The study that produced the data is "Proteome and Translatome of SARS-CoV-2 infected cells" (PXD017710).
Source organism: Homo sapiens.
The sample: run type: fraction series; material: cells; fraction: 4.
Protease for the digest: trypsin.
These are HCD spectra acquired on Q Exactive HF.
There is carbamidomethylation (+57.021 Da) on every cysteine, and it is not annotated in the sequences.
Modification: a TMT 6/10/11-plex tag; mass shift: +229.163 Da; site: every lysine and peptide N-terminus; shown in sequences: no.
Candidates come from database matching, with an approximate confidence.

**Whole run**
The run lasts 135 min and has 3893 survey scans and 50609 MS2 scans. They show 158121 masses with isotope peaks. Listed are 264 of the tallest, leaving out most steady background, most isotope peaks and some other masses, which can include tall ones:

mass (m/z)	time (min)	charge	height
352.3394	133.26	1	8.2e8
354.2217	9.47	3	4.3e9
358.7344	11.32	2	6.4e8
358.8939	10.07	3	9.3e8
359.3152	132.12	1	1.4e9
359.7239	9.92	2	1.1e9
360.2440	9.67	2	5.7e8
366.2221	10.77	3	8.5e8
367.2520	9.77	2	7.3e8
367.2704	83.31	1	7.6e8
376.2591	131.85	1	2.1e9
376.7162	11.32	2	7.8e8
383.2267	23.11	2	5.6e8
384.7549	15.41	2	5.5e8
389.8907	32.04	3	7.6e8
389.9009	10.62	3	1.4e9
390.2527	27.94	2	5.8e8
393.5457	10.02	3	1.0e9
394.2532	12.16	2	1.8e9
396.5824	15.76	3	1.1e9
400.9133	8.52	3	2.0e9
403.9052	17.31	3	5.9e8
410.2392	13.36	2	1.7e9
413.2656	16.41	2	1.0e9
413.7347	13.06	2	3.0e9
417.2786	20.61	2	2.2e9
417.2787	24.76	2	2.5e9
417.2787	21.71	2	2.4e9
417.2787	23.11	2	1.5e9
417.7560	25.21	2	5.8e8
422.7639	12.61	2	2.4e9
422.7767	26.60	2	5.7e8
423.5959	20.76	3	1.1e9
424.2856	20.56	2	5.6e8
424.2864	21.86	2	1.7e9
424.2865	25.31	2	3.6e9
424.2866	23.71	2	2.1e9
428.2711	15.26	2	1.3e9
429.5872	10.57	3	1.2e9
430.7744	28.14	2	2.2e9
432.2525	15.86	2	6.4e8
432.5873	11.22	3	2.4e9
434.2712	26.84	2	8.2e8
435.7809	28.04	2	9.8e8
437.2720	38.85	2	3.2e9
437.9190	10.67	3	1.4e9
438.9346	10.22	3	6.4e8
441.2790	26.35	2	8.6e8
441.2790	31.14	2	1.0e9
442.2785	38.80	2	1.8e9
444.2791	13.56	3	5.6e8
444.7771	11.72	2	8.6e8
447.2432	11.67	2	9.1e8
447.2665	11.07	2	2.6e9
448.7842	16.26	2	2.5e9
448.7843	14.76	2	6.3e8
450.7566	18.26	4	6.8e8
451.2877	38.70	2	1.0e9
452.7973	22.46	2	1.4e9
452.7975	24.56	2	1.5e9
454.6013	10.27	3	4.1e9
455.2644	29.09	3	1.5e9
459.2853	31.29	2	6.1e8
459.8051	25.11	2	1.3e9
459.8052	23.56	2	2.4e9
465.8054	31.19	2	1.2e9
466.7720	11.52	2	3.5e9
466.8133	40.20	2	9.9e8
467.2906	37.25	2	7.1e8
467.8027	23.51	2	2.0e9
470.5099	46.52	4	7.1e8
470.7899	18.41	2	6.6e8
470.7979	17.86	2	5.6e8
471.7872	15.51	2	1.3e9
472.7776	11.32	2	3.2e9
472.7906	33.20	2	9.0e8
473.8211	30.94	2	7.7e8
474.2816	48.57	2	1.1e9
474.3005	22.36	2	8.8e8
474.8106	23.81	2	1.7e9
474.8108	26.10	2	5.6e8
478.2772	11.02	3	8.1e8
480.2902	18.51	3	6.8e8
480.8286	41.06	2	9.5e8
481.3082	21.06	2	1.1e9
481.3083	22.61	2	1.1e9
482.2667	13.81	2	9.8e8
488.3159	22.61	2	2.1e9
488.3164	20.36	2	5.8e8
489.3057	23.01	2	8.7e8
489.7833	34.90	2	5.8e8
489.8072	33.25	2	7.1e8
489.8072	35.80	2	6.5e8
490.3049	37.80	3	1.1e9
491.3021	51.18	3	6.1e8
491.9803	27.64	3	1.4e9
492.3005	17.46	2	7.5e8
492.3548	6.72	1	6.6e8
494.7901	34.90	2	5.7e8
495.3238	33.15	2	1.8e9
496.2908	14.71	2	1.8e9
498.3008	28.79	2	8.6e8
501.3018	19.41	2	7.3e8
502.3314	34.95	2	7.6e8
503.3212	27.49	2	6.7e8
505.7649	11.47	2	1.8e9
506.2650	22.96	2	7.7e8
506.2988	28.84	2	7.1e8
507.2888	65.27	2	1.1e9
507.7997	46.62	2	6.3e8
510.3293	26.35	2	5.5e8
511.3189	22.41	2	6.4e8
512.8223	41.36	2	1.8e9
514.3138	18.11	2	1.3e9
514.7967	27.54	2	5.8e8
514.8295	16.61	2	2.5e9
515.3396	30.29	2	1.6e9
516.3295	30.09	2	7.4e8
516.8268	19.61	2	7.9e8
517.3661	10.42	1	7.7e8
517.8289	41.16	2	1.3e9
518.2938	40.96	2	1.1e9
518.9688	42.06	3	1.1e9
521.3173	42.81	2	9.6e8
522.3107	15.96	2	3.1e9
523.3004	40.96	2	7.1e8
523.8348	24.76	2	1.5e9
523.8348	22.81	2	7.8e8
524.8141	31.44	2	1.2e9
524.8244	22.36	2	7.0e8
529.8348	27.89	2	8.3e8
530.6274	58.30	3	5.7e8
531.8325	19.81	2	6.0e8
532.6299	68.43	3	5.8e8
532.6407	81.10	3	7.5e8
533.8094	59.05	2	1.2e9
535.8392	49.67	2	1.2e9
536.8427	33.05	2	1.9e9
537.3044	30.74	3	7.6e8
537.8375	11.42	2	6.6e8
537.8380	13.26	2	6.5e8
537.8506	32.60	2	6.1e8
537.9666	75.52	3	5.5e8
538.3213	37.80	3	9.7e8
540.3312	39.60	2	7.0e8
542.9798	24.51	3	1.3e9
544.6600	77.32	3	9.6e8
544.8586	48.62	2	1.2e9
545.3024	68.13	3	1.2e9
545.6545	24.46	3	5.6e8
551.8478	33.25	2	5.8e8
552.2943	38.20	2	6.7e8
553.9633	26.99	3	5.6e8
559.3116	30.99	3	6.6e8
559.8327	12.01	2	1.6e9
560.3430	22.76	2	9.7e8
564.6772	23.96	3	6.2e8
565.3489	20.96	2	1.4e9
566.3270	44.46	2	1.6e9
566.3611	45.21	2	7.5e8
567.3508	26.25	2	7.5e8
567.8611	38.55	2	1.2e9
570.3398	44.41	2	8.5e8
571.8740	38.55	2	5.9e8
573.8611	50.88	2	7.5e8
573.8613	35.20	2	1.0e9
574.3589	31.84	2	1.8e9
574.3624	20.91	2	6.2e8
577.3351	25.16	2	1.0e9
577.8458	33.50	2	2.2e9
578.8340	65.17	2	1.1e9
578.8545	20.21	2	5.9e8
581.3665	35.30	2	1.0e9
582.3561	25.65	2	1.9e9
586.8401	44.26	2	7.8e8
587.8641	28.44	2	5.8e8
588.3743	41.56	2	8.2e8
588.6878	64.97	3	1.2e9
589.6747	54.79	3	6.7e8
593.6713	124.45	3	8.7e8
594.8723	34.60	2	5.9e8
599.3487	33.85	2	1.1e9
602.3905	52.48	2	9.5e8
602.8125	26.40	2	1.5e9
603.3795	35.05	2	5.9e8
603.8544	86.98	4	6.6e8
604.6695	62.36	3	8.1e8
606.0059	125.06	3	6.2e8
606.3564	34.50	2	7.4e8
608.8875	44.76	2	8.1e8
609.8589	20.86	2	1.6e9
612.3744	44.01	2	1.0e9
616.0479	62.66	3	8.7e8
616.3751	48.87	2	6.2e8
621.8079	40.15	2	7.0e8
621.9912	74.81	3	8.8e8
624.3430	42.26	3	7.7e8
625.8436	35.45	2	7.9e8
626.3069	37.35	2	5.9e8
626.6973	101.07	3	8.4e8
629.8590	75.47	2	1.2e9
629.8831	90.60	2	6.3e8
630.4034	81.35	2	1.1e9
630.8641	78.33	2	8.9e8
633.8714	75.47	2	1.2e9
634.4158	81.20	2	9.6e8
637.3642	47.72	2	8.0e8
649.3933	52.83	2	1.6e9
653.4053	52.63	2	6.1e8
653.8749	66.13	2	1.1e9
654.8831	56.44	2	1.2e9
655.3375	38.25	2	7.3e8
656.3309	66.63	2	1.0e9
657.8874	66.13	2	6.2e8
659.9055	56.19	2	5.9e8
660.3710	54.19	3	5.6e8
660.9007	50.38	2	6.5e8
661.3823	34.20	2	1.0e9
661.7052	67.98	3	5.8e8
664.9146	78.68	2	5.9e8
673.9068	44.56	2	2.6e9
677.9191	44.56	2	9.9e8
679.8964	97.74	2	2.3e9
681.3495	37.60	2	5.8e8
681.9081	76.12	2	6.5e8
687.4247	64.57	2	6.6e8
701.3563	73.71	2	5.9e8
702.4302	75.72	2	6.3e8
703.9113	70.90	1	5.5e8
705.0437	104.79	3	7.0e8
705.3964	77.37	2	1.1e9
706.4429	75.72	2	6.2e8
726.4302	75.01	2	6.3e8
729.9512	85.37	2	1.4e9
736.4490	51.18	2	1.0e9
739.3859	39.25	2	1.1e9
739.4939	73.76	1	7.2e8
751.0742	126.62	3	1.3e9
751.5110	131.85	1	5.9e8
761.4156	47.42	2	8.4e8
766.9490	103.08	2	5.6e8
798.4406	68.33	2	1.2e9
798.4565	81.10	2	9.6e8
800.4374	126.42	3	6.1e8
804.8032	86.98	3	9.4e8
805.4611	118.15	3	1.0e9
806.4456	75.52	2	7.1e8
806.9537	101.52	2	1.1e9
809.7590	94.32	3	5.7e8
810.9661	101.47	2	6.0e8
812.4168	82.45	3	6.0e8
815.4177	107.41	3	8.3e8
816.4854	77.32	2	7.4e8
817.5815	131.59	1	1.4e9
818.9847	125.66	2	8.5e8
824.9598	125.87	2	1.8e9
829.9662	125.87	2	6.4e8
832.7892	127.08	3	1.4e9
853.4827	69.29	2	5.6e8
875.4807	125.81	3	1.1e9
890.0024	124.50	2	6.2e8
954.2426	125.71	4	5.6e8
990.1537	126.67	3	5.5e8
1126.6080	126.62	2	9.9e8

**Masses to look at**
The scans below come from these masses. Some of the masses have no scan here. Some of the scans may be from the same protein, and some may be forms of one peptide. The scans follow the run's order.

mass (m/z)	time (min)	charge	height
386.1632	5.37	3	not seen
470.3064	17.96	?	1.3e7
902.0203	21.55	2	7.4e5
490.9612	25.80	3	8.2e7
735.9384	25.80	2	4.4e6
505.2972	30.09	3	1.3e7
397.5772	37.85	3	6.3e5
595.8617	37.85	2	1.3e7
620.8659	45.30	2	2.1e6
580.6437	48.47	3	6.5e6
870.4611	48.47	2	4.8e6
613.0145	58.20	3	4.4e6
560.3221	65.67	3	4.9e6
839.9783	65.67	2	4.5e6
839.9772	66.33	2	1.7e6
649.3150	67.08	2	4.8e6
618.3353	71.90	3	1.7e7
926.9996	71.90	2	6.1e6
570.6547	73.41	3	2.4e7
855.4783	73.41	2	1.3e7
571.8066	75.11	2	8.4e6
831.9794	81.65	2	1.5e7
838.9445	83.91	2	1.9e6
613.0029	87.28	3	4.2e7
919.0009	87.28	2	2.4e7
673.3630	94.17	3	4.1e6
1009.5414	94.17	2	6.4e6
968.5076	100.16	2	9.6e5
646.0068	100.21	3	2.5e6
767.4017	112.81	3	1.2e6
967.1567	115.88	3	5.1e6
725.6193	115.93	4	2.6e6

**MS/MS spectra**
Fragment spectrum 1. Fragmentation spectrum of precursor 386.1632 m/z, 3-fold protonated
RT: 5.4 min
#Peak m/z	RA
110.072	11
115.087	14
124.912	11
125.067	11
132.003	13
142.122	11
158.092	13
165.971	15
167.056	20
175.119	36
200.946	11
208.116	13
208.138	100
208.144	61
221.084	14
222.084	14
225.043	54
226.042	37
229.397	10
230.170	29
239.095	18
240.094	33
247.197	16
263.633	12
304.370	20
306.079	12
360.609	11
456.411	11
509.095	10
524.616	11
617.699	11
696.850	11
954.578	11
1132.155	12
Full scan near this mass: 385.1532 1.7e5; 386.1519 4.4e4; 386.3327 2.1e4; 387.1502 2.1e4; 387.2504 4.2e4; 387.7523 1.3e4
Fragment assignments: -
Possible sequences: unassigned

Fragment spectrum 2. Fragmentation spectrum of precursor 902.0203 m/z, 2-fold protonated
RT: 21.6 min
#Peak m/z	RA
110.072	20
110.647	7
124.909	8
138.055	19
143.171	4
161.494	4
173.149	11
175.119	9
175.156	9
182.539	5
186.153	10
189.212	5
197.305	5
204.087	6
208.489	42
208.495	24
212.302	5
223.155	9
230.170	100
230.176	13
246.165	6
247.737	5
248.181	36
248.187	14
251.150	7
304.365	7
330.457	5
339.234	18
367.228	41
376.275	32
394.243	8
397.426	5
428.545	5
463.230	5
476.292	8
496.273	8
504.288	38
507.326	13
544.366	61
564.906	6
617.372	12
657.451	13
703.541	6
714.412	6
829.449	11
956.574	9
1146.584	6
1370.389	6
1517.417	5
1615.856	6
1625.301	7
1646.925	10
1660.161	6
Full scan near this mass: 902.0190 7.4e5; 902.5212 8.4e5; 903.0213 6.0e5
Fragment assignments:
  376.275 y1 +K
  544.366 y3 +PA
  657.451 y4 +L
  956.574 y8
  367.228 b1 +H
  504.288 b2 +H
  617.372 b3 +I
  1146.584 b9
  829.449 b5-H2O
  339.234 a1
  476.292 a2
  110.072 imm(H)
  230.170 tag ion
Possible sequences:
1) HHIETGGGQLPAK | confident, 99%

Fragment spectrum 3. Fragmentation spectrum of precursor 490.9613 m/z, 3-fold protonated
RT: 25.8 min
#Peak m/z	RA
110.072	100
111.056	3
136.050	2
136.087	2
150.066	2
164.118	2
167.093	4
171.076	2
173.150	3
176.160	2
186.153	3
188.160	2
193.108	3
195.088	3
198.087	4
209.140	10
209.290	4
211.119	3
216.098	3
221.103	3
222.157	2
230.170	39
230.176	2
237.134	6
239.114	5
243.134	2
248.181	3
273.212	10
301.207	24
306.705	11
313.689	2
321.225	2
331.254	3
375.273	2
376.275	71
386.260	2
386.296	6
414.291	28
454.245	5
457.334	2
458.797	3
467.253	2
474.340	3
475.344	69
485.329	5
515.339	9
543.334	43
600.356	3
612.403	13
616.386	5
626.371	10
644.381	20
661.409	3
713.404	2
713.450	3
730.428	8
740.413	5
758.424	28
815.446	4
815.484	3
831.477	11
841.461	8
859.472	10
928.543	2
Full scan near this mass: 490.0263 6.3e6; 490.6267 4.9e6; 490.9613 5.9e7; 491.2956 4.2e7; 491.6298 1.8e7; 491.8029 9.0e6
Fragment assignments:
  376.275 y1 +K
  475.344 y2 +V
  612.403 y3 +H
  306.705 y3 2+
  713.450 y4 +T
  928.543 y6 +TN
  301.207 b1 +A
  414.291 b2 +L
  543.334 b3 +E
  644.381 b4 +T
  758.424 b5 +N
  859.472 b6 +T
  457.334 y2-H2O
  626.371 b4-H2O
  740.413 b5-H2O
  841.461 b6-H2O
  273.212 a1
  386.296 a2
  515.339 a3
  616.386 a4
  730.428 a5
  831.477 a6
  198.087 internal-TN-H2O
  209.140 internal-HV-CO
  211.119 internal-TH-CO
  216.098 internal-TN
  221.103 internal-TH-H2O
  237.134 internal-HV
  239.114 internal-TH
  243.134 internal-LE
  110.072 imm(H)
  230.170 tag ion
Possible sequences:
1) ALETNTHVK | confident, 99%

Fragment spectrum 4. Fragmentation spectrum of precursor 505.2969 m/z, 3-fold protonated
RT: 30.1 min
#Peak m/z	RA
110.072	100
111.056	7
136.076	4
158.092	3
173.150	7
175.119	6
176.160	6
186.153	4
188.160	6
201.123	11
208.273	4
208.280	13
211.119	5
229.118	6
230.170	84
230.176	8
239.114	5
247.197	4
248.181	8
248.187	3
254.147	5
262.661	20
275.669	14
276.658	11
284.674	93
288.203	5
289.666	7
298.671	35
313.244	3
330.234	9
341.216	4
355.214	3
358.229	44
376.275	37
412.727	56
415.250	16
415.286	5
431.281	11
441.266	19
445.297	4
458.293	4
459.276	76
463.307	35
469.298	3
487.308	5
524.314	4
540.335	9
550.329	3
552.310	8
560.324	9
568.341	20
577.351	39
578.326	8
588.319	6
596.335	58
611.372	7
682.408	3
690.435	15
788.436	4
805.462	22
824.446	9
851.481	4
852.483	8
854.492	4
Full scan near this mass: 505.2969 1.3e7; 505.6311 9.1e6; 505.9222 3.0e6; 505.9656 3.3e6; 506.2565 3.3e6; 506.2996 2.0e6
Fragment assignments:
  376.275 y1 +K
  463.307 y2 +S
  577.351 y3 +N
  690.435 y4 +I
  805.462 y5 +D
  358.229 b1 +Q
  459.276 b2 +T
  596.335 b3 +H
  298.671 b3 2+
  355.214 b4 2+ +I
  824.446 b5 +D
  412.727 b5 2+
  445.297 y2-H2O
  560.324 y3-NH3
  788.436 y5-NH3
  441.266 b2-H2O
  578.326 b3-H2O
  289.666 b3-H2O 2+
  330.234 a1
  431.281 a2
  568.341 a3
  201.123 internal-ID-CO
  211.119 internal-TH-CO
  229.118 internal-ID
  239.114 internal-TH
  110.072 imm(H)
  230.170 tag ion
Possible sequences:
1) QTHIDINSK | confident, 99%

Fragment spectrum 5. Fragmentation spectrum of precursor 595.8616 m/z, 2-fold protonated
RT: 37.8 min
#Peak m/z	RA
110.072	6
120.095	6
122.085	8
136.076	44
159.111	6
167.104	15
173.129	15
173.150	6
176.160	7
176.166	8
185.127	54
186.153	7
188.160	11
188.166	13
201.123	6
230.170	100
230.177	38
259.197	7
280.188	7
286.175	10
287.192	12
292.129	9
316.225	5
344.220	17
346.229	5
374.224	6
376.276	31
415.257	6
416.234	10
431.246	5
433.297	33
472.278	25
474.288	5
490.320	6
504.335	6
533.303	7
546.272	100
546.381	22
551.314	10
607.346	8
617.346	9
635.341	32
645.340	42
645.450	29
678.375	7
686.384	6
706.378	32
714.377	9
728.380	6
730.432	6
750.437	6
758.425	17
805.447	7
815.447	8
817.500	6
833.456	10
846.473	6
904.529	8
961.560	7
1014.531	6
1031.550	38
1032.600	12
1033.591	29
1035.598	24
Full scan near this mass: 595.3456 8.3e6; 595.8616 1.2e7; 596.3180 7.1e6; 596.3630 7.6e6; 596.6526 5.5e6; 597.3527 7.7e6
Fragment assignments:
  376.276 y1 +K
  433.297 y2 +G
  546.381 y3 +L
  645.450 y4 +V
  817.500 y6 +GD
  904.529 y7 +S
  287.192 b1 +G
  374.224 b2 +S
  431.246 b3 +G
  546.272 b4 +D
  645.340 b5 +V
  758.425 b6 +L
  815.447 b7 +G
  259.197 a1
  346.229 a2
  617.346 a5
  730.432 a6
  230.170 tag ion
Possible sequences:
1) GSGDVLGK | confident, 99%

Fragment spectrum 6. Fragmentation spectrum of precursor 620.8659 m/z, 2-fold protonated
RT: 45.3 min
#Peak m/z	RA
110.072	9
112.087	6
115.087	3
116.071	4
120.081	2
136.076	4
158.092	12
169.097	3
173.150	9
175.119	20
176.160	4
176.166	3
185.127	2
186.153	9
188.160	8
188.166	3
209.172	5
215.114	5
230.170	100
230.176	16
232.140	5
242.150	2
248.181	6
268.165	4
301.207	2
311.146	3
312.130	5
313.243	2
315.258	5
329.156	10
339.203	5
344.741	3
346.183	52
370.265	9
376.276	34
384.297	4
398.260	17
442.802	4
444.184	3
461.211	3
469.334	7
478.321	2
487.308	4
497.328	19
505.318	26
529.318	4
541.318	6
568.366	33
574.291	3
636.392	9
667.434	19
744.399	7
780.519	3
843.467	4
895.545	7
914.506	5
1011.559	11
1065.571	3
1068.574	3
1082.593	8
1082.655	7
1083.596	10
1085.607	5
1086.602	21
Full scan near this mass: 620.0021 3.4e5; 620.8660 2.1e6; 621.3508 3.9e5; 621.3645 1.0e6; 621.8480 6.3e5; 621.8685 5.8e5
Fragment assignments:
  175.119 y1 +R
  232.140 y2 +G
  346.183 y3 +N
  461.211 y4 +D
  574.291 y5 +I
  744.399 y7 +AV
  843.467 y8 +V
  914.506 y9 +A
  398.260 b2 +PA
  497.328 b3 +V
  568.366 b4 +A
  667.434 b5 +V
  780.519 b6 +I
  895.545 b7 +D
  158.092 y1-NH3
  215.114 y2-NH3
  329.156 y3-NH3
  444.184 y4-NH3
  370.265 a2
  469.334 a3
  242.150 internal-AVA
  112.087 imm(R-NH3)
  230.170 tag ion
Possible sequences:
1) PAVAVIDNGR | confident, 99%

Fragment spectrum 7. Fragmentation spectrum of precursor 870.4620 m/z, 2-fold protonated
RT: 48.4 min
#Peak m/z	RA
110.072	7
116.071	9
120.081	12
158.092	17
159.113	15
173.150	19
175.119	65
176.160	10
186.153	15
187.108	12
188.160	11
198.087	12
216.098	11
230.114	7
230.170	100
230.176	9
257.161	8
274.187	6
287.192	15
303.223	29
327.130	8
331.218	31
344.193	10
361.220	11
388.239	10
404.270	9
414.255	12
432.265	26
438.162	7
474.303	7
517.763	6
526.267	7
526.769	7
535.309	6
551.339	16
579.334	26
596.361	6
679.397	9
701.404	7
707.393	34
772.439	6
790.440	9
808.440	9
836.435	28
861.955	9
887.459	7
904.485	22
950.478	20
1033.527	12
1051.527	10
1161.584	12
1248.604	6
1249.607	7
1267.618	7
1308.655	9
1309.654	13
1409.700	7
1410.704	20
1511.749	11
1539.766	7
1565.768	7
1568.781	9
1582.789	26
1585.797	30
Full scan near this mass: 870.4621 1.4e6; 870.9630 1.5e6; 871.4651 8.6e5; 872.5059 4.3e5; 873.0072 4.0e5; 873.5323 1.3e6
Fragment assignments:
  175.119 y1 +R
  274.187 y2 +V
  361.220 y3 +S
  474.303 y4 +I
  790.440 y7 +TQS
  904.485 y8 +N
  1033.527 y9 +E
  1161.584 y10 +Q
  1308.655 y11 +F
  1409.700 y12 +T
  331.218 b1 +T
  432.265 b2 +T
  579.334 b3 +F
  707.393 b4 +Q
  836.435 b5 +E
  950.478 b6 +N
  1051.527 b7 +T
  158.092 y1-NH3
  257.161 y2-NH3
  344.193 y3-NH3
  772.439 y7-H2O
  887.459 y8-NH3
  414.255 b2-H2O
  1248.604 b9-H2O
  303.223 a1
  404.270 a2
  551.339 a3
  679.397 a4
  808.440 a5
  159.113 internal-SV-CO
  187.108 internal-SV
  198.087 internal-NT-H2O
  216.098 internal-NT
  230.114 internal-TQ
  120.081 imm(F)
  230.170 tag ion
  1249.607 b9-H2O M+1
  1309.654 y11 M+1
Possible sequences:
1) TTFQENTQSISVR | confident, 99%

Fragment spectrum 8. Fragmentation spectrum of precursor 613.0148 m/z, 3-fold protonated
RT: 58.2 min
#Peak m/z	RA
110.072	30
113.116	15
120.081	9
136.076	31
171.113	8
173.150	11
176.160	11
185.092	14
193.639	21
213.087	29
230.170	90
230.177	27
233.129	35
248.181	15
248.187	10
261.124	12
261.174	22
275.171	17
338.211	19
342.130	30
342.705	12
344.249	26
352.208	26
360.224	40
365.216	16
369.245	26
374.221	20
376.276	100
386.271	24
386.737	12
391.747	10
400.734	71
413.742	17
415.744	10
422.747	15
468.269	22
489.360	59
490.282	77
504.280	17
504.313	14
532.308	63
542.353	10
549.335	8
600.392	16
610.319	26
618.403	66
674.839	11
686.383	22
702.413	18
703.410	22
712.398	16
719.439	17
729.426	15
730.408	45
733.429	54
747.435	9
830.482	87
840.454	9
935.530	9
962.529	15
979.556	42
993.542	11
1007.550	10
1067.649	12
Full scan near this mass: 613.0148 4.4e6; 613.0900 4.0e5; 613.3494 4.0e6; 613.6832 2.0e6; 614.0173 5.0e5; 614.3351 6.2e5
Fragment assignments:
  376.276 y1 +K
  489.360 y2 +L
  618.403 y3 +E
  733.429 y4 +D
  830.482 y5 +P
  415.744 y5 2+
  993.542 y6 +Y
  386.271 b1 +R
  193.639 b1 2+
  549.335 b2 +Y
  275.171 b2 2+
  747.435 b4 +PT
  374.221 b4 2+
  422.747 b5 2+ +P
  1007.550 b6 +Y
  504.280 b6 2+
  610.319 b8 2+ +PD
  674.839 b9 2+ +E
  600.392 y3-H2O
  532.308 b2-NH3
  729.426 b4-H2O
  730.408 b4-NH3
  365.216 b4-H2O 2+
  413.742 b5-H2O 2+
  719.439 a4
  979.556 a6
  185.092 internal-PD-CO
  213.087 internal-PD
  233.129 internal-YP-CO
  261.124 internal-YP
  342.130 internal-PDE
  136.076 imm(Y)
  230.170 tag ion
Possible sequences:
1) RYPTPYPDELK | confident, 99%

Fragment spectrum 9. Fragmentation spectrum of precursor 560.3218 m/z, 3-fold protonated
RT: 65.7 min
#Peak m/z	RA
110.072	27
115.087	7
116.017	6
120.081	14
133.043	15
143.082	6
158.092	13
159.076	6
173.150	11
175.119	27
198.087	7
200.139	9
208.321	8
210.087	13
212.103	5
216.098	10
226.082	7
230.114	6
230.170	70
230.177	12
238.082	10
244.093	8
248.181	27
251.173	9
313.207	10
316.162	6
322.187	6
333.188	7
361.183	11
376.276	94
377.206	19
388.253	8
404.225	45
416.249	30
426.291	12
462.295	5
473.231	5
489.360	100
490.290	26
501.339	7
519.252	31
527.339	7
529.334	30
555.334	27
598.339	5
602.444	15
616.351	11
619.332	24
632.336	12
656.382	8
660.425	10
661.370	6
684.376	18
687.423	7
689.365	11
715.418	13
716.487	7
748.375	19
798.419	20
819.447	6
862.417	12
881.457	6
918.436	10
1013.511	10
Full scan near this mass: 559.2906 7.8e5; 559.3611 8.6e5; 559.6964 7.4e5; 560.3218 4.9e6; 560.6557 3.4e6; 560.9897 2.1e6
Fragment assignments:
  376.276 y1 +K
  489.360 y2 +L
  602.444 y3 +I
  716.487 y4 +N
  377.206 b1 +M[+15.9949]
  490.290 b2 +L
  619.332 b3 +E
  748.375 b4 +E
  862.417 b5 +N
  426.291 b2-CH4SO
  555.334 b3-CH4SO
  684.376 b4-CH4SO
  798.419 b5-CH4SO
  1013.511 b7-CH4SO
  462.295 a2
  230.170 tag ion
Possible sequences:
1) M[+15.9949]LEENTNILK | confident, 99%

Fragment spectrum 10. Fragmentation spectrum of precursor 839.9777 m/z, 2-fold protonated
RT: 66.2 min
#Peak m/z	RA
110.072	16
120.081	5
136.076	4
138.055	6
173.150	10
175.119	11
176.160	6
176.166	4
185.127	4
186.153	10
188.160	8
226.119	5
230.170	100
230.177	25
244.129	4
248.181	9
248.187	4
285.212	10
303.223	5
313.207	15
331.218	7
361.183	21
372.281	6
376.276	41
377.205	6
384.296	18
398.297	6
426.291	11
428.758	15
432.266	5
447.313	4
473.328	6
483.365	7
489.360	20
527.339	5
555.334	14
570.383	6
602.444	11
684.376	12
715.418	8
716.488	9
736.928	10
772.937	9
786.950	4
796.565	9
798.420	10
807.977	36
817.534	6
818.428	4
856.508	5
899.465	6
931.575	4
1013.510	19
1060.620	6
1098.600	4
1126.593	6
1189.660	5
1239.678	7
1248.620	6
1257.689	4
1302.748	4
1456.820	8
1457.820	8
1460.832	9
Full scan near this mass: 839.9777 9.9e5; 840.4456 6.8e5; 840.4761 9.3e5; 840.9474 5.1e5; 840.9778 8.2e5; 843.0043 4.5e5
Same neutral mass as scan 9, at another charge and at about the same time. Recurring here: scan 9's b1, y1, y2, y3 and y4.
Fragment assignments:
  376.276 y1 +K
  489.360 y2 +L
  602.444 y3 +I
  716.488 y4 +N
  817.534 y5 +T
  931.575 y6 +N
  1060.620 y7 +E
  1189.660 y8 +E
  1302.748 y9 +L
  377.205 b1 +M[+15.9949]
  426.291 b2-CH4SO
  555.334 b3-CH4SO
  684.376 b4-CH4SO
  798.420 b5-CH4SO
  899.465 b6-CH4SO
  1013.510 b7-CH4SO
  1126.593 b8-CH4SO
  1239.678 b9-CH4SO
  807.977 precursor-CH4SO 2+
  230.170 tag ion
Possible sequences:
1) M[+15.9949]LEENTNILK | confident, 99%

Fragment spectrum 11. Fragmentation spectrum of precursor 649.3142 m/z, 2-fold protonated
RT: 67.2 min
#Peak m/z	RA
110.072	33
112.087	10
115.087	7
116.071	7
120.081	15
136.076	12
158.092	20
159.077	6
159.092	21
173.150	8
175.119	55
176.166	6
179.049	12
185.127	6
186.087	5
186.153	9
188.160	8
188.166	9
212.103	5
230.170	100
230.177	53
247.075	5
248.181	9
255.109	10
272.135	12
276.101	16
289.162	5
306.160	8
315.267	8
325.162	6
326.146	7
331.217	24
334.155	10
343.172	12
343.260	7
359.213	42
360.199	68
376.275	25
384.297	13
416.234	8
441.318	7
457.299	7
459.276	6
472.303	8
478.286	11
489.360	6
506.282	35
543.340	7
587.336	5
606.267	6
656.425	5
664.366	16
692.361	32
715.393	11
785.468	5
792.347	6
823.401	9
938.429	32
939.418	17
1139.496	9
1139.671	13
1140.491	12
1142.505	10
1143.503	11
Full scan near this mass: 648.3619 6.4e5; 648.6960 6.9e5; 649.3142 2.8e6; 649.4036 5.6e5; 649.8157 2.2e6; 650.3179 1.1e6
Fragment assignments:
  175.119 y1 +R
  289.162 y2 +N
  360.199 y3 +A
  606.267 y5 +MD
  792.347 y6 +W
  939.418 y7 +F
  359.213 b1 +E
  506.282 b2 +F
  692.361 b3 +W
  823.401 b4 +M
  938.429 b5 +D
  158.092 y1-NH3
  272.135 y2-NH3
  343.172 y3-NH3
  331.217 a1
  478.286 a2
  664.366 a3
  186.087 internal-AN
  247.075 internal-MD
  306.160 internal-FW-CO
  334.155 internal-FW
  112.087 imm(R-NH3)
  120.081 imm(F)
  159.092 imm(W)
  230.170 tag ion
Possible sequences:
1) EFWMDANR | confident, 99%

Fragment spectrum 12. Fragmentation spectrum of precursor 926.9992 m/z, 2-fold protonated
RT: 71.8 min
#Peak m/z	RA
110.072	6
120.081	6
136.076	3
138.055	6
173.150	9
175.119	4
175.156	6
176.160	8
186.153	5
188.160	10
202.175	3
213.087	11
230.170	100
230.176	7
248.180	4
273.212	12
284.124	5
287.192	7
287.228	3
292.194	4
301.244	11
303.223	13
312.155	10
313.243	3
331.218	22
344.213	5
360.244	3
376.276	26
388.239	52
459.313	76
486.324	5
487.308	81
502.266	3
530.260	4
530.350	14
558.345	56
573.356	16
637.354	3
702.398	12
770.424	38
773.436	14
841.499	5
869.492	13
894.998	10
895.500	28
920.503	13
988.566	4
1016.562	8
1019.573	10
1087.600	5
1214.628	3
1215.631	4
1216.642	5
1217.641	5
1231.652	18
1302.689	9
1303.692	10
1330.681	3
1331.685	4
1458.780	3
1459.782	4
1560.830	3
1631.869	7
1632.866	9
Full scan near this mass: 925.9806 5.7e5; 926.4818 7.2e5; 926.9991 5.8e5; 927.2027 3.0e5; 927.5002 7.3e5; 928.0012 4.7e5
Fragment assignments:
  376.276 y1 +K
  637.354 y3 +NM[+15.9949]
  331.218 b1 +T
  388.239 b2 +G
  487.308 b3 +V
  558.345 b4 +A
  770.424 b6 +PD
  869.492 b7 +V
  1016.562 b8 +F
  1087.600 b9 +A
  1216.642 b10 +E
  1330.681 b11 +N
  573.356 y3-CH4SO
  702.398 y4-CH4SO
  773.436 y5-CH4SO
  920.503 y6-CH4SO
  1019.573 y7-CH4SO
  1231.652 y9-CH4SO
  1458.780 y12-CH4SO
  303.223 a1
  360.244 a2
  459.313 a3
  530.350 a4
  841.499 a7
  988.566 a8
  1302.689 a11
  894.998 precursor-CH4SO 2+
  213.087 internal-PD
  284.124 internal-APD
  312.155 internal-PDV
  530.260 internal-PDVFA
  120.081 imm(F)
  230.170 tag ion
  1217.641 b10 M+1
  1303.692 a11 M+1
  1331.685 b11 M+1
  1459.782 y12-CH4SO M+1
Possible sequences:
1) TGVAPDVFAENM[+15.9949]K | confident, 99%

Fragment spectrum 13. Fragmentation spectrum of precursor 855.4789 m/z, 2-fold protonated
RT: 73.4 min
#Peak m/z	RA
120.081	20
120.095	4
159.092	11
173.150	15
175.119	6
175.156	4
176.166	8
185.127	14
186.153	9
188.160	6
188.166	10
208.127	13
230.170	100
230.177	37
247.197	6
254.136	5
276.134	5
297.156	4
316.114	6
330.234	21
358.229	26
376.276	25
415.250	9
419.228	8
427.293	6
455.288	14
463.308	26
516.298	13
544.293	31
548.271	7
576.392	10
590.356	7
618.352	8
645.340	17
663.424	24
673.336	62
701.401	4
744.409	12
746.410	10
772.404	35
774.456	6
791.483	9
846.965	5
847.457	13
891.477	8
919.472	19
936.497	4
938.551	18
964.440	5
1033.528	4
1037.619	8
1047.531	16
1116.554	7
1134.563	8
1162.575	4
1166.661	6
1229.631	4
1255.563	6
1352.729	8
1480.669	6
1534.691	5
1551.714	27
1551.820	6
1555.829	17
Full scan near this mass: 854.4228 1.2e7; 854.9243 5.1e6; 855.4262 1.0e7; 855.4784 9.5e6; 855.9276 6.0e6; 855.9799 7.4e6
Fragment assignments:
  376.276 y1 +K
  463.308 y2 +S
  576.392 y3 +L
  663.424 y4 +S
  791.483 y5 +Q
  938.551 y6 +F
  1037.619 y7 +V
  1166.661 y8 +E
  1352.729 y10 +GE
  358.229 b1 +Q
  415.250 b2 +G
  544.293 b3 +E
  673.336 b4 +E
  772.404 b5 +V
  919.472 b6 +F
  1047.531 b7 +Q
  1134.563 b8 +S
  774.456 y5-NH3
  1116.554 b8-H2O
  1229.631 b9-H2O
  330.234 a1
  516.298 a3
  645.340 a4
  744.409 a5
  891.477 a6
  846.965 precursor-NH3 2+
  276.134 internal-FQ
  316.114 internal-GEE
  120.081 imm(F)
  230.170 tag ion
Possible sequences:
1) QGEEVFQSLSK | confident, 99%

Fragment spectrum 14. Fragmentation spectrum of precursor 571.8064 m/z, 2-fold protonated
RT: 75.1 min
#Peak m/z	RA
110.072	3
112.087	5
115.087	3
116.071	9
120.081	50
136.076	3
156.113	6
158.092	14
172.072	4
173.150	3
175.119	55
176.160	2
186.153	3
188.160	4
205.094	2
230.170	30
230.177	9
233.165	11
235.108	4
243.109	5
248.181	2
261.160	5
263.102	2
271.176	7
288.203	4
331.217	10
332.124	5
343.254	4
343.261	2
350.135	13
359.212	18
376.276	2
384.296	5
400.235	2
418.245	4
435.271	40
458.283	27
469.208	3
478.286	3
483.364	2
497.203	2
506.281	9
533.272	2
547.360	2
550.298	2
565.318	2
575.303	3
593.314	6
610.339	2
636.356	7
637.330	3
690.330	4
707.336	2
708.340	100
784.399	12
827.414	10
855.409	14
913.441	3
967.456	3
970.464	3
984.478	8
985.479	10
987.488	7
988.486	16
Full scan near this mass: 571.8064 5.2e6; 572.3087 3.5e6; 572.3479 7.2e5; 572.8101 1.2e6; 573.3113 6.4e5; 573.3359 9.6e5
Fragment assignments:
  175.119 y1 +R
  288.203 y2 +I
  435.271 y3 +F
  550.298 y4 +D
  637.330 y5 +S
  784.399 y6 +F
  359.212 b1 +E
  506.281 b2 +F
  593.314 b3 +S
  708.340 b4 +D
  855.409 b5 +F
  158.092 y1-NH3
  271.176 y2-NH3
  418.245 y3-NH3
  533.272 y4-NH3
  575.303 b3-H2O
  690.330 b4-H2O
  331.217 a1
  478.286 a2
  565.318 a3
  827.414 a5
  233.165 internal-FI-CO
  235.108 internal-FS
  261.160 internal-FI
  263.102 internal-DF
  332.124 internal-FSD-H2O
  350.135 internal-FSD
  497.203 internal-FSDF
  112.087 imm(R-NH3)
  120.081 imm(F)
  230.170 tag ion
Possible sequences:
1) EFSDFIR | confident, 99%

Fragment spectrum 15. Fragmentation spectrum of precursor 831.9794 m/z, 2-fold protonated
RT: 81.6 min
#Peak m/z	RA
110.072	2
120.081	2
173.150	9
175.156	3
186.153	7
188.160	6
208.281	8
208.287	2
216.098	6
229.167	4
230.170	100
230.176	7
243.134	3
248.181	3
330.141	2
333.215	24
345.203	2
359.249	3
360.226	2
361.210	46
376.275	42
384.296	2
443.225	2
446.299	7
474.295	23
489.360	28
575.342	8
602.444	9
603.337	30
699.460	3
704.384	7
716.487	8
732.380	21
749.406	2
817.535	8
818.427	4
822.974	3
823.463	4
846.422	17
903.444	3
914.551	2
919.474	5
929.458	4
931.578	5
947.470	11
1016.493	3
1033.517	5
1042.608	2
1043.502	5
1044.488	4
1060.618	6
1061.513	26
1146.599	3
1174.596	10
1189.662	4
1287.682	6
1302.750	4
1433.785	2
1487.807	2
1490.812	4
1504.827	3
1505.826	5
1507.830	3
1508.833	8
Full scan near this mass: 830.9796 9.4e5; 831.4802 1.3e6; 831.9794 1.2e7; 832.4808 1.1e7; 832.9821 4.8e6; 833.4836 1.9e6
Compared with scan 10, the neutral mass is about 16.00 Da lighter. Shared peaks include that scan's y2, y3, y4, y5, y6, y7, y8 and y9. Moved by the same mass: that scan's b1 to 361.210.
Fragment assignments:
  376.275 y1 +K
  489.360 y2 +L
  602.444 y3 +I
  716.487 y4 +N
  817.535 y5 +T
  931.578 y6 +N
  1060.618 y7 +E
  1189.662 y8 +E
  1302.750 y9 +L
  361.210 b1 +M
  474.295 b2 +L
  603.337 b3 +E
  732.380 b4 +E
  846.422 b5 +N
  947.470 b6 +T
  1061.513 b7 +N
  1174.596 b8 +I
  1287.682 b9 +L
  359.249 y1-NH3
  699.460 y4-NH3
  914.551 y6-NH3
  1042.608 y7-H2O
  929.458 b6-H2O
  1043.502 b7-H2O
  1044.488 b7-NH3
  333.215 a1
  446.299 a2
  575.342 a3
  704.384 a4
  818.427 a5
  919.474 a6
  1033.517 a7
  1146.599 a8
  822.974 precursor-H2O 2+
  823.463 precursor-NH3 2+
  216.098 internal-NT
  243.134 internal-LE
  330.141 internal-NTN
  443.225 internal-NTNI
  230.170 tag ion
Possible sequences:
1) MLEENTNILK | confident, 99%

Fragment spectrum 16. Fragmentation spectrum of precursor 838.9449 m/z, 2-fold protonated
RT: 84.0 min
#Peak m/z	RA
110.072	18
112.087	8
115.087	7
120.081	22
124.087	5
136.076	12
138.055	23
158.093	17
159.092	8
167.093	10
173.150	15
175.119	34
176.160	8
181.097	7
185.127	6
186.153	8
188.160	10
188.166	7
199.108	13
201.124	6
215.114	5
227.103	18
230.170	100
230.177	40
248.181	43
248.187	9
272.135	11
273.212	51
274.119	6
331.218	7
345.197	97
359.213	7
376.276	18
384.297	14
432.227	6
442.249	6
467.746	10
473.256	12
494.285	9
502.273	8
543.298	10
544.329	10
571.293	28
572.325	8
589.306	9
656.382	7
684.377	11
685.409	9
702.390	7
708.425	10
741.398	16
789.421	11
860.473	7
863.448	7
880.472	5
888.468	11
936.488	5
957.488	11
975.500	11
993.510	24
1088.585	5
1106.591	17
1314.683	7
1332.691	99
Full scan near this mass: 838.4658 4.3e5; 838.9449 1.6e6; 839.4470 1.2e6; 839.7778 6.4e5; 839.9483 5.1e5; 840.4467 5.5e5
Fragment assignments:
  175.119 y1 +R
  502.273 y6
  589.306 y7 +S
  702.390 y8 +I
  789.421 y9 +S
  936.488 y10 +F
  993.510 y11 +G
  1106.591 y12 +L
  1332.691 y14 +PE
  345.197 b1 +D
  442.249 b2 +P
  571.293 b3 +E
  684.377 b4 +L
  741.398 b5 +G
  888.468 b6 +F
  975.500 b7 +S
  1088.585 b8 +I
  158.093 y1-NH3
  215.114 y2-NH3
  272.135 y3-NH3
  1314.683 y14-H2O
  957.488 b7-H2O
  543.298 a3
  656.382 a4
  860.473 a6
  199.108 internal-PE-CO
  201.124 internal-SI
  227.103 internal-PE
  112.087 imm(R-NH3)
  120.081 imm(F)
  230.170 tag ion
Possible sequences:
1) DPELGFSISGGVGGR | confident, 99%
Likely also present: ENVLIGDGAGFK, 2+, precursor 839.48. Ions: y1 376.276, b2 473.256, b3 572.325, b4 685.409, y5 708.425, y7 880.472

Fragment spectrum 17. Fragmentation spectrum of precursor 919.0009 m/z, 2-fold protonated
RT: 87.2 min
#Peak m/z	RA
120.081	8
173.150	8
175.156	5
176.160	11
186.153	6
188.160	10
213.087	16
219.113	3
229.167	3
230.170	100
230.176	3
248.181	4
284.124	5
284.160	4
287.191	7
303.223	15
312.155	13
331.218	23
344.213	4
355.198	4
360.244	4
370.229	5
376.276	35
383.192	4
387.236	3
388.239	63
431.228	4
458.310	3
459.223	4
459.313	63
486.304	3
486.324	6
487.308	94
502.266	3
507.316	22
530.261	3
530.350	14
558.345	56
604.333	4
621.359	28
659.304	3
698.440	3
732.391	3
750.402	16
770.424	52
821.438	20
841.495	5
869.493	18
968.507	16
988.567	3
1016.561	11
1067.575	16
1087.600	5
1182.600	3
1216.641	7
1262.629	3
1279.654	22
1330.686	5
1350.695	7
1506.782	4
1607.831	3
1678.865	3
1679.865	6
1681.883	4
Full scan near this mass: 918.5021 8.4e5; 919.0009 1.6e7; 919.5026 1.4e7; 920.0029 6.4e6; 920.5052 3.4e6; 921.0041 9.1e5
Compared with scan 12, this peptide measures about 16.00 Da lighter. The peaks in common include that scan's b4, b6, b7, b8, b9, b10, b11 and y1. Shifted by that mass: scan 12's y3 to 621.359.
Fragment assignments:
  376.276 y1 +K
  507.316 y2 +M
  621.359 y3 +N
  750.402 y4 +E
  821.438 y5 +A
  968.507 y6 +F
  1067.575 y7 +V
  1182.600 y8 +D
  1279.654 y9 +P
  1350.695 y10 +A
  1506.782 y12 +GV
  331.218 b1 +T
  388.239 b2 +G
  487.308 b3 +V
  558.345 b4 +A
  770.424 b6 +PD
  869.493 b7 +V
  1016.561 b8 +F
  1087.600 b9 +A
  1216.641 b10 +E
  1330.686 b11 +N
  604.333 y3-NH3
  732.391 y4-H2O
  1262.629 y9-NH3
  370.229 b2-H2O
  303.223 a1
  360.244 a2
  459.313 a3
  530.350 a4
  841.495 a7
  988.567 a8
  213.087 internal-PD
  219.113 internal-FA
  284.124 internal-APD
  312.155 internal-PDV
  383.192 internal-VAPD
  459.223 internal-PDVF
  530.261 internal-PDVFA
  659.304 internal-PDVFAE
  120.081 imm(F)
  230.170 tag ion
Possible sequences:
1) TGVAPDVFAENMK | confident, 99%

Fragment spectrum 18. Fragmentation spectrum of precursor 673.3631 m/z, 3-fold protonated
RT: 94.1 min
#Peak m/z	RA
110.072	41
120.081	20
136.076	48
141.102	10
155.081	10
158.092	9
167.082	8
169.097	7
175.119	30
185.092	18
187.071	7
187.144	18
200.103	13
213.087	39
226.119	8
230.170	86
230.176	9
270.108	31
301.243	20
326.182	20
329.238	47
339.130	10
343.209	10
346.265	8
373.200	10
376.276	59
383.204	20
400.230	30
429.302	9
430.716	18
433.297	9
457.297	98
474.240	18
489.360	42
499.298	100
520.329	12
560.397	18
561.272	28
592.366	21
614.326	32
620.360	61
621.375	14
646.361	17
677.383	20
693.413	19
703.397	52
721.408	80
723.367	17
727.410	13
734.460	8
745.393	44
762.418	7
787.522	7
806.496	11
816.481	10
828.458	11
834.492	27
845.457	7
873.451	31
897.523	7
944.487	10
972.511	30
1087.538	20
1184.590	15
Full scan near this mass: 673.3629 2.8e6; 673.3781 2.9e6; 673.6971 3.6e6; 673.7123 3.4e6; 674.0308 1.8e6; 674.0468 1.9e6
Fragment assignments:
  175.119 y1 +R
  343.209 y3 +PA
  400.230 y4 +G
  499.298 y5 +V
  614.326 y6 +D
  727.410 y7 +L
  828.458 y8 +T
  972.511 y10 +GS
  1087.538 y11 +D
  1184.590 y12 +P
  329.238 b1 +V
  457.297 b2 +Q
  620.360 b3 +Y
  721.408 b4 +T
  834.492 b5 +L
  158.092 y1-NH3
  326.182 y3-NH3
  383.204 y4-NH3
  703.397 b4-H2O
  816.481 b5-H2O
  301.243 a1
  429.302 a2
  592.366 a3
  693.413 a4
  806.496 a5
  141.102 internal-PA-CO
  155.081 internal-GP
  169.097 internal-PA
  185.092 internal-PD-CO
  213.087 internal-PD
  226.119 internal-GPA
  270.108 internal-PDG
  136.076 imm(Y)
  230.170 tag ion
Possible sequences:
1) VQYTLPDGSTLDVGPAR | confident, 99%
Likely also present: EDSLAQAGETINALK, 3+, precursor 673.38. Ions: y1 376.276, b2 474.240, y2 489.360, y3 560.397, b3 561.272, b5 745.393, y5 787.522, b6 873.451, b7 944.487

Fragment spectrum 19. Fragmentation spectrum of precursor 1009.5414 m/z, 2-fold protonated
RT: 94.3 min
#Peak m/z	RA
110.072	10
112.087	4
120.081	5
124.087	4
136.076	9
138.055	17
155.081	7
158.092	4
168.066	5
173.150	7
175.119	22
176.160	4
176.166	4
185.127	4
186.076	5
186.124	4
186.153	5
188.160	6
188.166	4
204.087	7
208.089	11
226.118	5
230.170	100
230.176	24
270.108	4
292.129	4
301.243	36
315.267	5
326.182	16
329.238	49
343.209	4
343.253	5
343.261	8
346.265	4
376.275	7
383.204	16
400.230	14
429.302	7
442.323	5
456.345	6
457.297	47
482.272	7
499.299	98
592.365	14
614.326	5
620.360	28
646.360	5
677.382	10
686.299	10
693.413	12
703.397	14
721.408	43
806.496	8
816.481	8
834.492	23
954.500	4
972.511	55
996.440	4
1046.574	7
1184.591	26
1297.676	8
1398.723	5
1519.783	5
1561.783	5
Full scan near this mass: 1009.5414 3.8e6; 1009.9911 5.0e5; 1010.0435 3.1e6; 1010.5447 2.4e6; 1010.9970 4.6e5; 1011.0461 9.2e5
The same neutral mass as scan 18, in a different charge state and at about the same time. The peaks in common include scan 18's b5, y1, y3, y4, y5, y6, y10 and y12.
Fragment assignments:
  175.119 y1 +R
  343.209 y3 +PA
  400.230 y4 +G
  499.299 y5 +V
  614.326 y6 +D
  972.511 y10
  1184.591 y12 +PD
  1297.676 y13 +L
  1398.723 y14 +T
  1561.783 y15 +Y
  329.238 b1 +V
  457.297 b2 +Q
  620.360 b3 +Y
  721.408 b4 +T
  834.492 b5 +L
  1046.574 b7 +PD
  1519.783 b12
  158.092 y1-NH3
  326.182 y3-NH3
  383.204 y4-NH3
  482.272 y5-NH3
  954.500 y10-H2O
  703.397 b4-H2O
  816.481 b5-H2O
  301.243 a1
  429.302 a2
  592.365 a3
  693.413 a4
  806.496 a5
  155.081 internal-GP
  226.118 internal-GPA
  270.108 internal-PDG
  292.129 internal-QY
  112.087 imm(R-NH3)
  136.076 imm(Y)
  230.170 tag ion
Possible sequences:
1) VQYTLPDGSTLDVGPAR | confident, 99%

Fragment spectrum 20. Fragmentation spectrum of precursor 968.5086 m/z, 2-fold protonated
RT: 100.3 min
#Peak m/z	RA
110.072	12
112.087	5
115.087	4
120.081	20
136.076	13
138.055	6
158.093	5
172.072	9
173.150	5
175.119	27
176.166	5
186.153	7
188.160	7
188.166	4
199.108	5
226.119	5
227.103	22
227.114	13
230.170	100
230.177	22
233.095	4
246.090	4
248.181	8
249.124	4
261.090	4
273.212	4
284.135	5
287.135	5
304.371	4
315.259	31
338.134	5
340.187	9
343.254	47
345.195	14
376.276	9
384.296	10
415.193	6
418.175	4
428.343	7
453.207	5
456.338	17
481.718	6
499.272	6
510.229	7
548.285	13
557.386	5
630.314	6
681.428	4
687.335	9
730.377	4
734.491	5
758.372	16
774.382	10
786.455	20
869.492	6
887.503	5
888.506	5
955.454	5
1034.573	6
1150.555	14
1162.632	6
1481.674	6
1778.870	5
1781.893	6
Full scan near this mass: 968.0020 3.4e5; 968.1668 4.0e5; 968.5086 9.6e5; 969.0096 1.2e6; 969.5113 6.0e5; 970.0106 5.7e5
Fragment assignments:
  175.119 y1 +R
  548.285 y4 +IME
  774.382 y6 +PE
  1150.555 y9 +TFQ
  343.254 b1 +L
  456.338 b2 +I
  557.386 b3 +T
  786.455 b5 +ND
  887.503 b6 +T
  1034.573 b7 +F
  1162.632 b8 +Q
  158.093 y1-NH3
  287.135 y2-NH3
  418.175 y3-NH3
  869.492 b6-H2O
  315.259 a1
  428.343 a2
  340.187 internal-PEI
  112.087 imm(R-NH3)
  120.081 imm(F)
  230.170 tag ion
  888.506 b6 M+1
Possible sequences:
1) LITNDTFQPEIMER | confident, 99%

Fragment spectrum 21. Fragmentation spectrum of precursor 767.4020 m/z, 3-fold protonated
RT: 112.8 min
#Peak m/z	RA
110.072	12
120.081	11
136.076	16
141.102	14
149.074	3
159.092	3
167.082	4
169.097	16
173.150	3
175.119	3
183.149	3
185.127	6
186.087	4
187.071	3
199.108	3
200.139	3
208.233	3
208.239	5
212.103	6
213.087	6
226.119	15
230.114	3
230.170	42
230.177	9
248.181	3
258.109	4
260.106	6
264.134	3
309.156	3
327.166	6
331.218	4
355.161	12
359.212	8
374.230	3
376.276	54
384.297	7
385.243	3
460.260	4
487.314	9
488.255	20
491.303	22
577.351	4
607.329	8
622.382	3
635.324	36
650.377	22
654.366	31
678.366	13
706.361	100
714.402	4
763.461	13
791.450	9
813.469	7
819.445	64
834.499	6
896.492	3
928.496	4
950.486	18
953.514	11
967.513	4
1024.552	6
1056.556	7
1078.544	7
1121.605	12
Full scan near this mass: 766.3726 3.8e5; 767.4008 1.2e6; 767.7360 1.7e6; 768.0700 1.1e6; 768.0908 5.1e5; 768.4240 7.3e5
Fragment assignments:
  376.276 y1 +K
  491.303 y2 +D
  654.366 y3 +Y
  896.492 y5 +EL
  953.514 y6 +G
  1024.552 y7 +A
  1121.605 y8 +P
  359.212 b1 +E
  488.255 b2 +E
  635.324 b3 +F
  706.361 b4 +A
  819.445 b5 +I
  950.486 b6 +M
  1078.544 b7 +Q
  331.218 a1
  460.260 a2
  607.329 a3
  678.366 a4
  791.450 a5
  141.102 internal-PA-CO
  169.097 internal-PA
  185.127 internal-AI
  187.071 internal-GE
  199.108 internal-TP
  212.103 internal-QT-H2O
  226.119 internal-PAG
  230.114 internal-QT
  258.109 internal-AGE
  260.106 internal-MQ
  309.156 internal-QTP-H2O
  327.166 internal-QTP
  355.161 internal-PAGE
  120.081 imm(F)
  136.076 imm(Y)
  230.170 tag ion
Possible sequences:
1) EEFAIMQTPAGELYDK | confident, 99%

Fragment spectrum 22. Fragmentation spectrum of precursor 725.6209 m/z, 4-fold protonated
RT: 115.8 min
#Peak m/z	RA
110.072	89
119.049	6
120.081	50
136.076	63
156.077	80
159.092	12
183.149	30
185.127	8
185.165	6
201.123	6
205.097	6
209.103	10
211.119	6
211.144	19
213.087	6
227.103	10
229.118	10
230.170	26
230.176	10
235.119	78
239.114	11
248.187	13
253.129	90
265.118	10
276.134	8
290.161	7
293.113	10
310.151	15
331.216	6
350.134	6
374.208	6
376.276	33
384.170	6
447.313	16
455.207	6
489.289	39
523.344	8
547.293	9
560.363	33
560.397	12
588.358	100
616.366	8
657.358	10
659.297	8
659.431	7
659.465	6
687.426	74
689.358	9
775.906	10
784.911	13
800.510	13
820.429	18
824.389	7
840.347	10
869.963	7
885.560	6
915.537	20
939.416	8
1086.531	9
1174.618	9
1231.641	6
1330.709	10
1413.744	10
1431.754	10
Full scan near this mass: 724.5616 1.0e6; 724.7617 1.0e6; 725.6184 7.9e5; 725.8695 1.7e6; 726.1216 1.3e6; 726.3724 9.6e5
Fragment assignments:
  156.077 y1 +H
  253.129 y2 +P
  384.170 y3 +M
  455.207 y4 +A
  659.297 y6 +GF
  331.216 b1 +T
  489.289 b3 +TG
  588.358 b4 +V
  687.426 b5 +V
  800.510 b6 +L
  915.537 b7 +D
  1174.618 b10 +SGD
  1231.641 b11 +G
  1330.709 b12 +V
  1431.754 b13 +T
  784.911 b14 2+ +H
  820.429 b15 2+ +A
  869.963 b16 2+ +V
  235.119 y2-H2O
  1413.744 b13-H2O
  775.906 b14-H2O 2+
  560.363 a4
  659.431 a5
  183.149 internal-PI-CO
  201.123 internal-VT
  205.097 internal-GF
  209.103 internal-HA
  211.119 internal-TH-CO
  211.144 internal-PI
  229.118 internal-LD
  239.114 internal-TH
  265.118 internal-YE-CO
  276.134 internal-GFA
  293.113 internal-YE
  310.151 internal-THA
  350.134 internal-YEG
  374.208 internal-PIY
  110.072 imm(H)
  120.081 imm(F)
  136.076 imm(Y)
  230.170 tag ion
Possible sequences:
1) TTGVVLDSGDGVTHAVPIYEGFAMPH | confident, 99%

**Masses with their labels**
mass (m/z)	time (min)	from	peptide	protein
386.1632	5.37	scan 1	unknown	-
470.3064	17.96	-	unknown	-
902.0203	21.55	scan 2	HHIETGGGQLPAK	GCN1
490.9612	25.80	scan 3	ALETNTHVK	TMOD3 (or a close relative)
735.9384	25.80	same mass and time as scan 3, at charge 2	ALETNTHVK	TMOD3 (or a close relative)
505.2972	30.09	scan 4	QTHIDINSK	ERBIN
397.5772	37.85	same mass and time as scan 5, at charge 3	GSGDVLGK	SMCHD1
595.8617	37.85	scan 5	GSGDVLGK	SMCHD1
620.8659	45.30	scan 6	PAVAVIDNGR	SMCHD1
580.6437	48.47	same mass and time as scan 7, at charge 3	TTFQENTQSISVR	SMCHD1
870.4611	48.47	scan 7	TTFQENTQSISVR	SMCHD1
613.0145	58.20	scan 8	RYPTPYPDELK	ERBIN
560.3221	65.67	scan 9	M[+15.9949]LEENTNILK	TMOD3
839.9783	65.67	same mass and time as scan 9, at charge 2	M[+15.9949]LEENTNILK	TMOD3
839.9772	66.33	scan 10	M[+15.9949]LEENTNILK	TMOD3
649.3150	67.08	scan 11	EFWMDANR	ERBIN
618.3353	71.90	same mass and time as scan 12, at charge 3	TGVAPDVFAENM[+15.9949]K	HMGCS1
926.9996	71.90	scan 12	TGVAPDVFAENM[+15.9949]K	HMGCS1
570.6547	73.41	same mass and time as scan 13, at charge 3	QGEEVFQSLSK	GCN1
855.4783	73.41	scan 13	QGEEVFQSLSK	GCN1
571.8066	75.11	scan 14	EFSDFIR	SMCHD1
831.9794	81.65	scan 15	MLEENTNILK	TMOD3
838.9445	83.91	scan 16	DPELGFSISGGVGGR	ERBIN
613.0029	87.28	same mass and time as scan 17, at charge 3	TGVAPDVFAENMK	HMGCS1
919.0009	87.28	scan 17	TGVAPDVFAENMK	HMGCS1
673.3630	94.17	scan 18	VQYTLPDGSTLDVGPAR	ACTR1B
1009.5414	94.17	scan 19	VQYTLPDGSTLDVGPAR	ACTR1B
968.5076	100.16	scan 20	LITNDTFQPEIMER	ERBIN
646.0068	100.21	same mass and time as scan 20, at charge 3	LITNDTFQPEIMER	ERBIN
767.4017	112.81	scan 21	EEFAIMQTPAGELYDK	GCN1
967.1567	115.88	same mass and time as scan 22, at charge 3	TTGVVLDSGDGVTHAVPIYEGFAMPH	ACTR1B (or a close relative)
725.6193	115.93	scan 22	TTGVVLDSGDGVTHAVPIYEGFAMPH	ACTR1B (or a close relative)

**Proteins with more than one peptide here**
- Scans 2, 13 and 21: 3 peptides of Stalled ribosome sensor GCN1 (GCN1, Q92616). These scans cover residues 761-776, 2538-2550 and 2624-2634 of its 2671 residues.
- Scans 3, 9, 10 and 15: 2 peptides of Tropomodulin-3 (TMOD3, Q9NYL9). These scans cover residues 222-230 and 308-317 of its 352 residues. 1 of the peptides could also come from a close relative.
- Scans 4, 8, 11, 16 and 20: 5 peptides of Erbin (ERBIN, Q96RT1). These scans cover residues 211-218, 482-492, 686-694, 770-783 and 1329-1343 of its 1412 residues.
- Scans 5, 6, 7 and 14: 4 peptides of Structural maintenance of chromosomes flexible hinge domain-containing protein 1 (SMCHD1, A6NHR9). These scans cover residues 178-187, 1208-1220, 1240-1246 and 1718-1725 of its 2005 residues.
- Scans 18, 19 and 22: 2 peptides of Beta-centractin (ACTR1B, P42025). These scans cover residues 153-178 and 239-255 of its 376 residues. 1 of the peptides could also come from a close relative.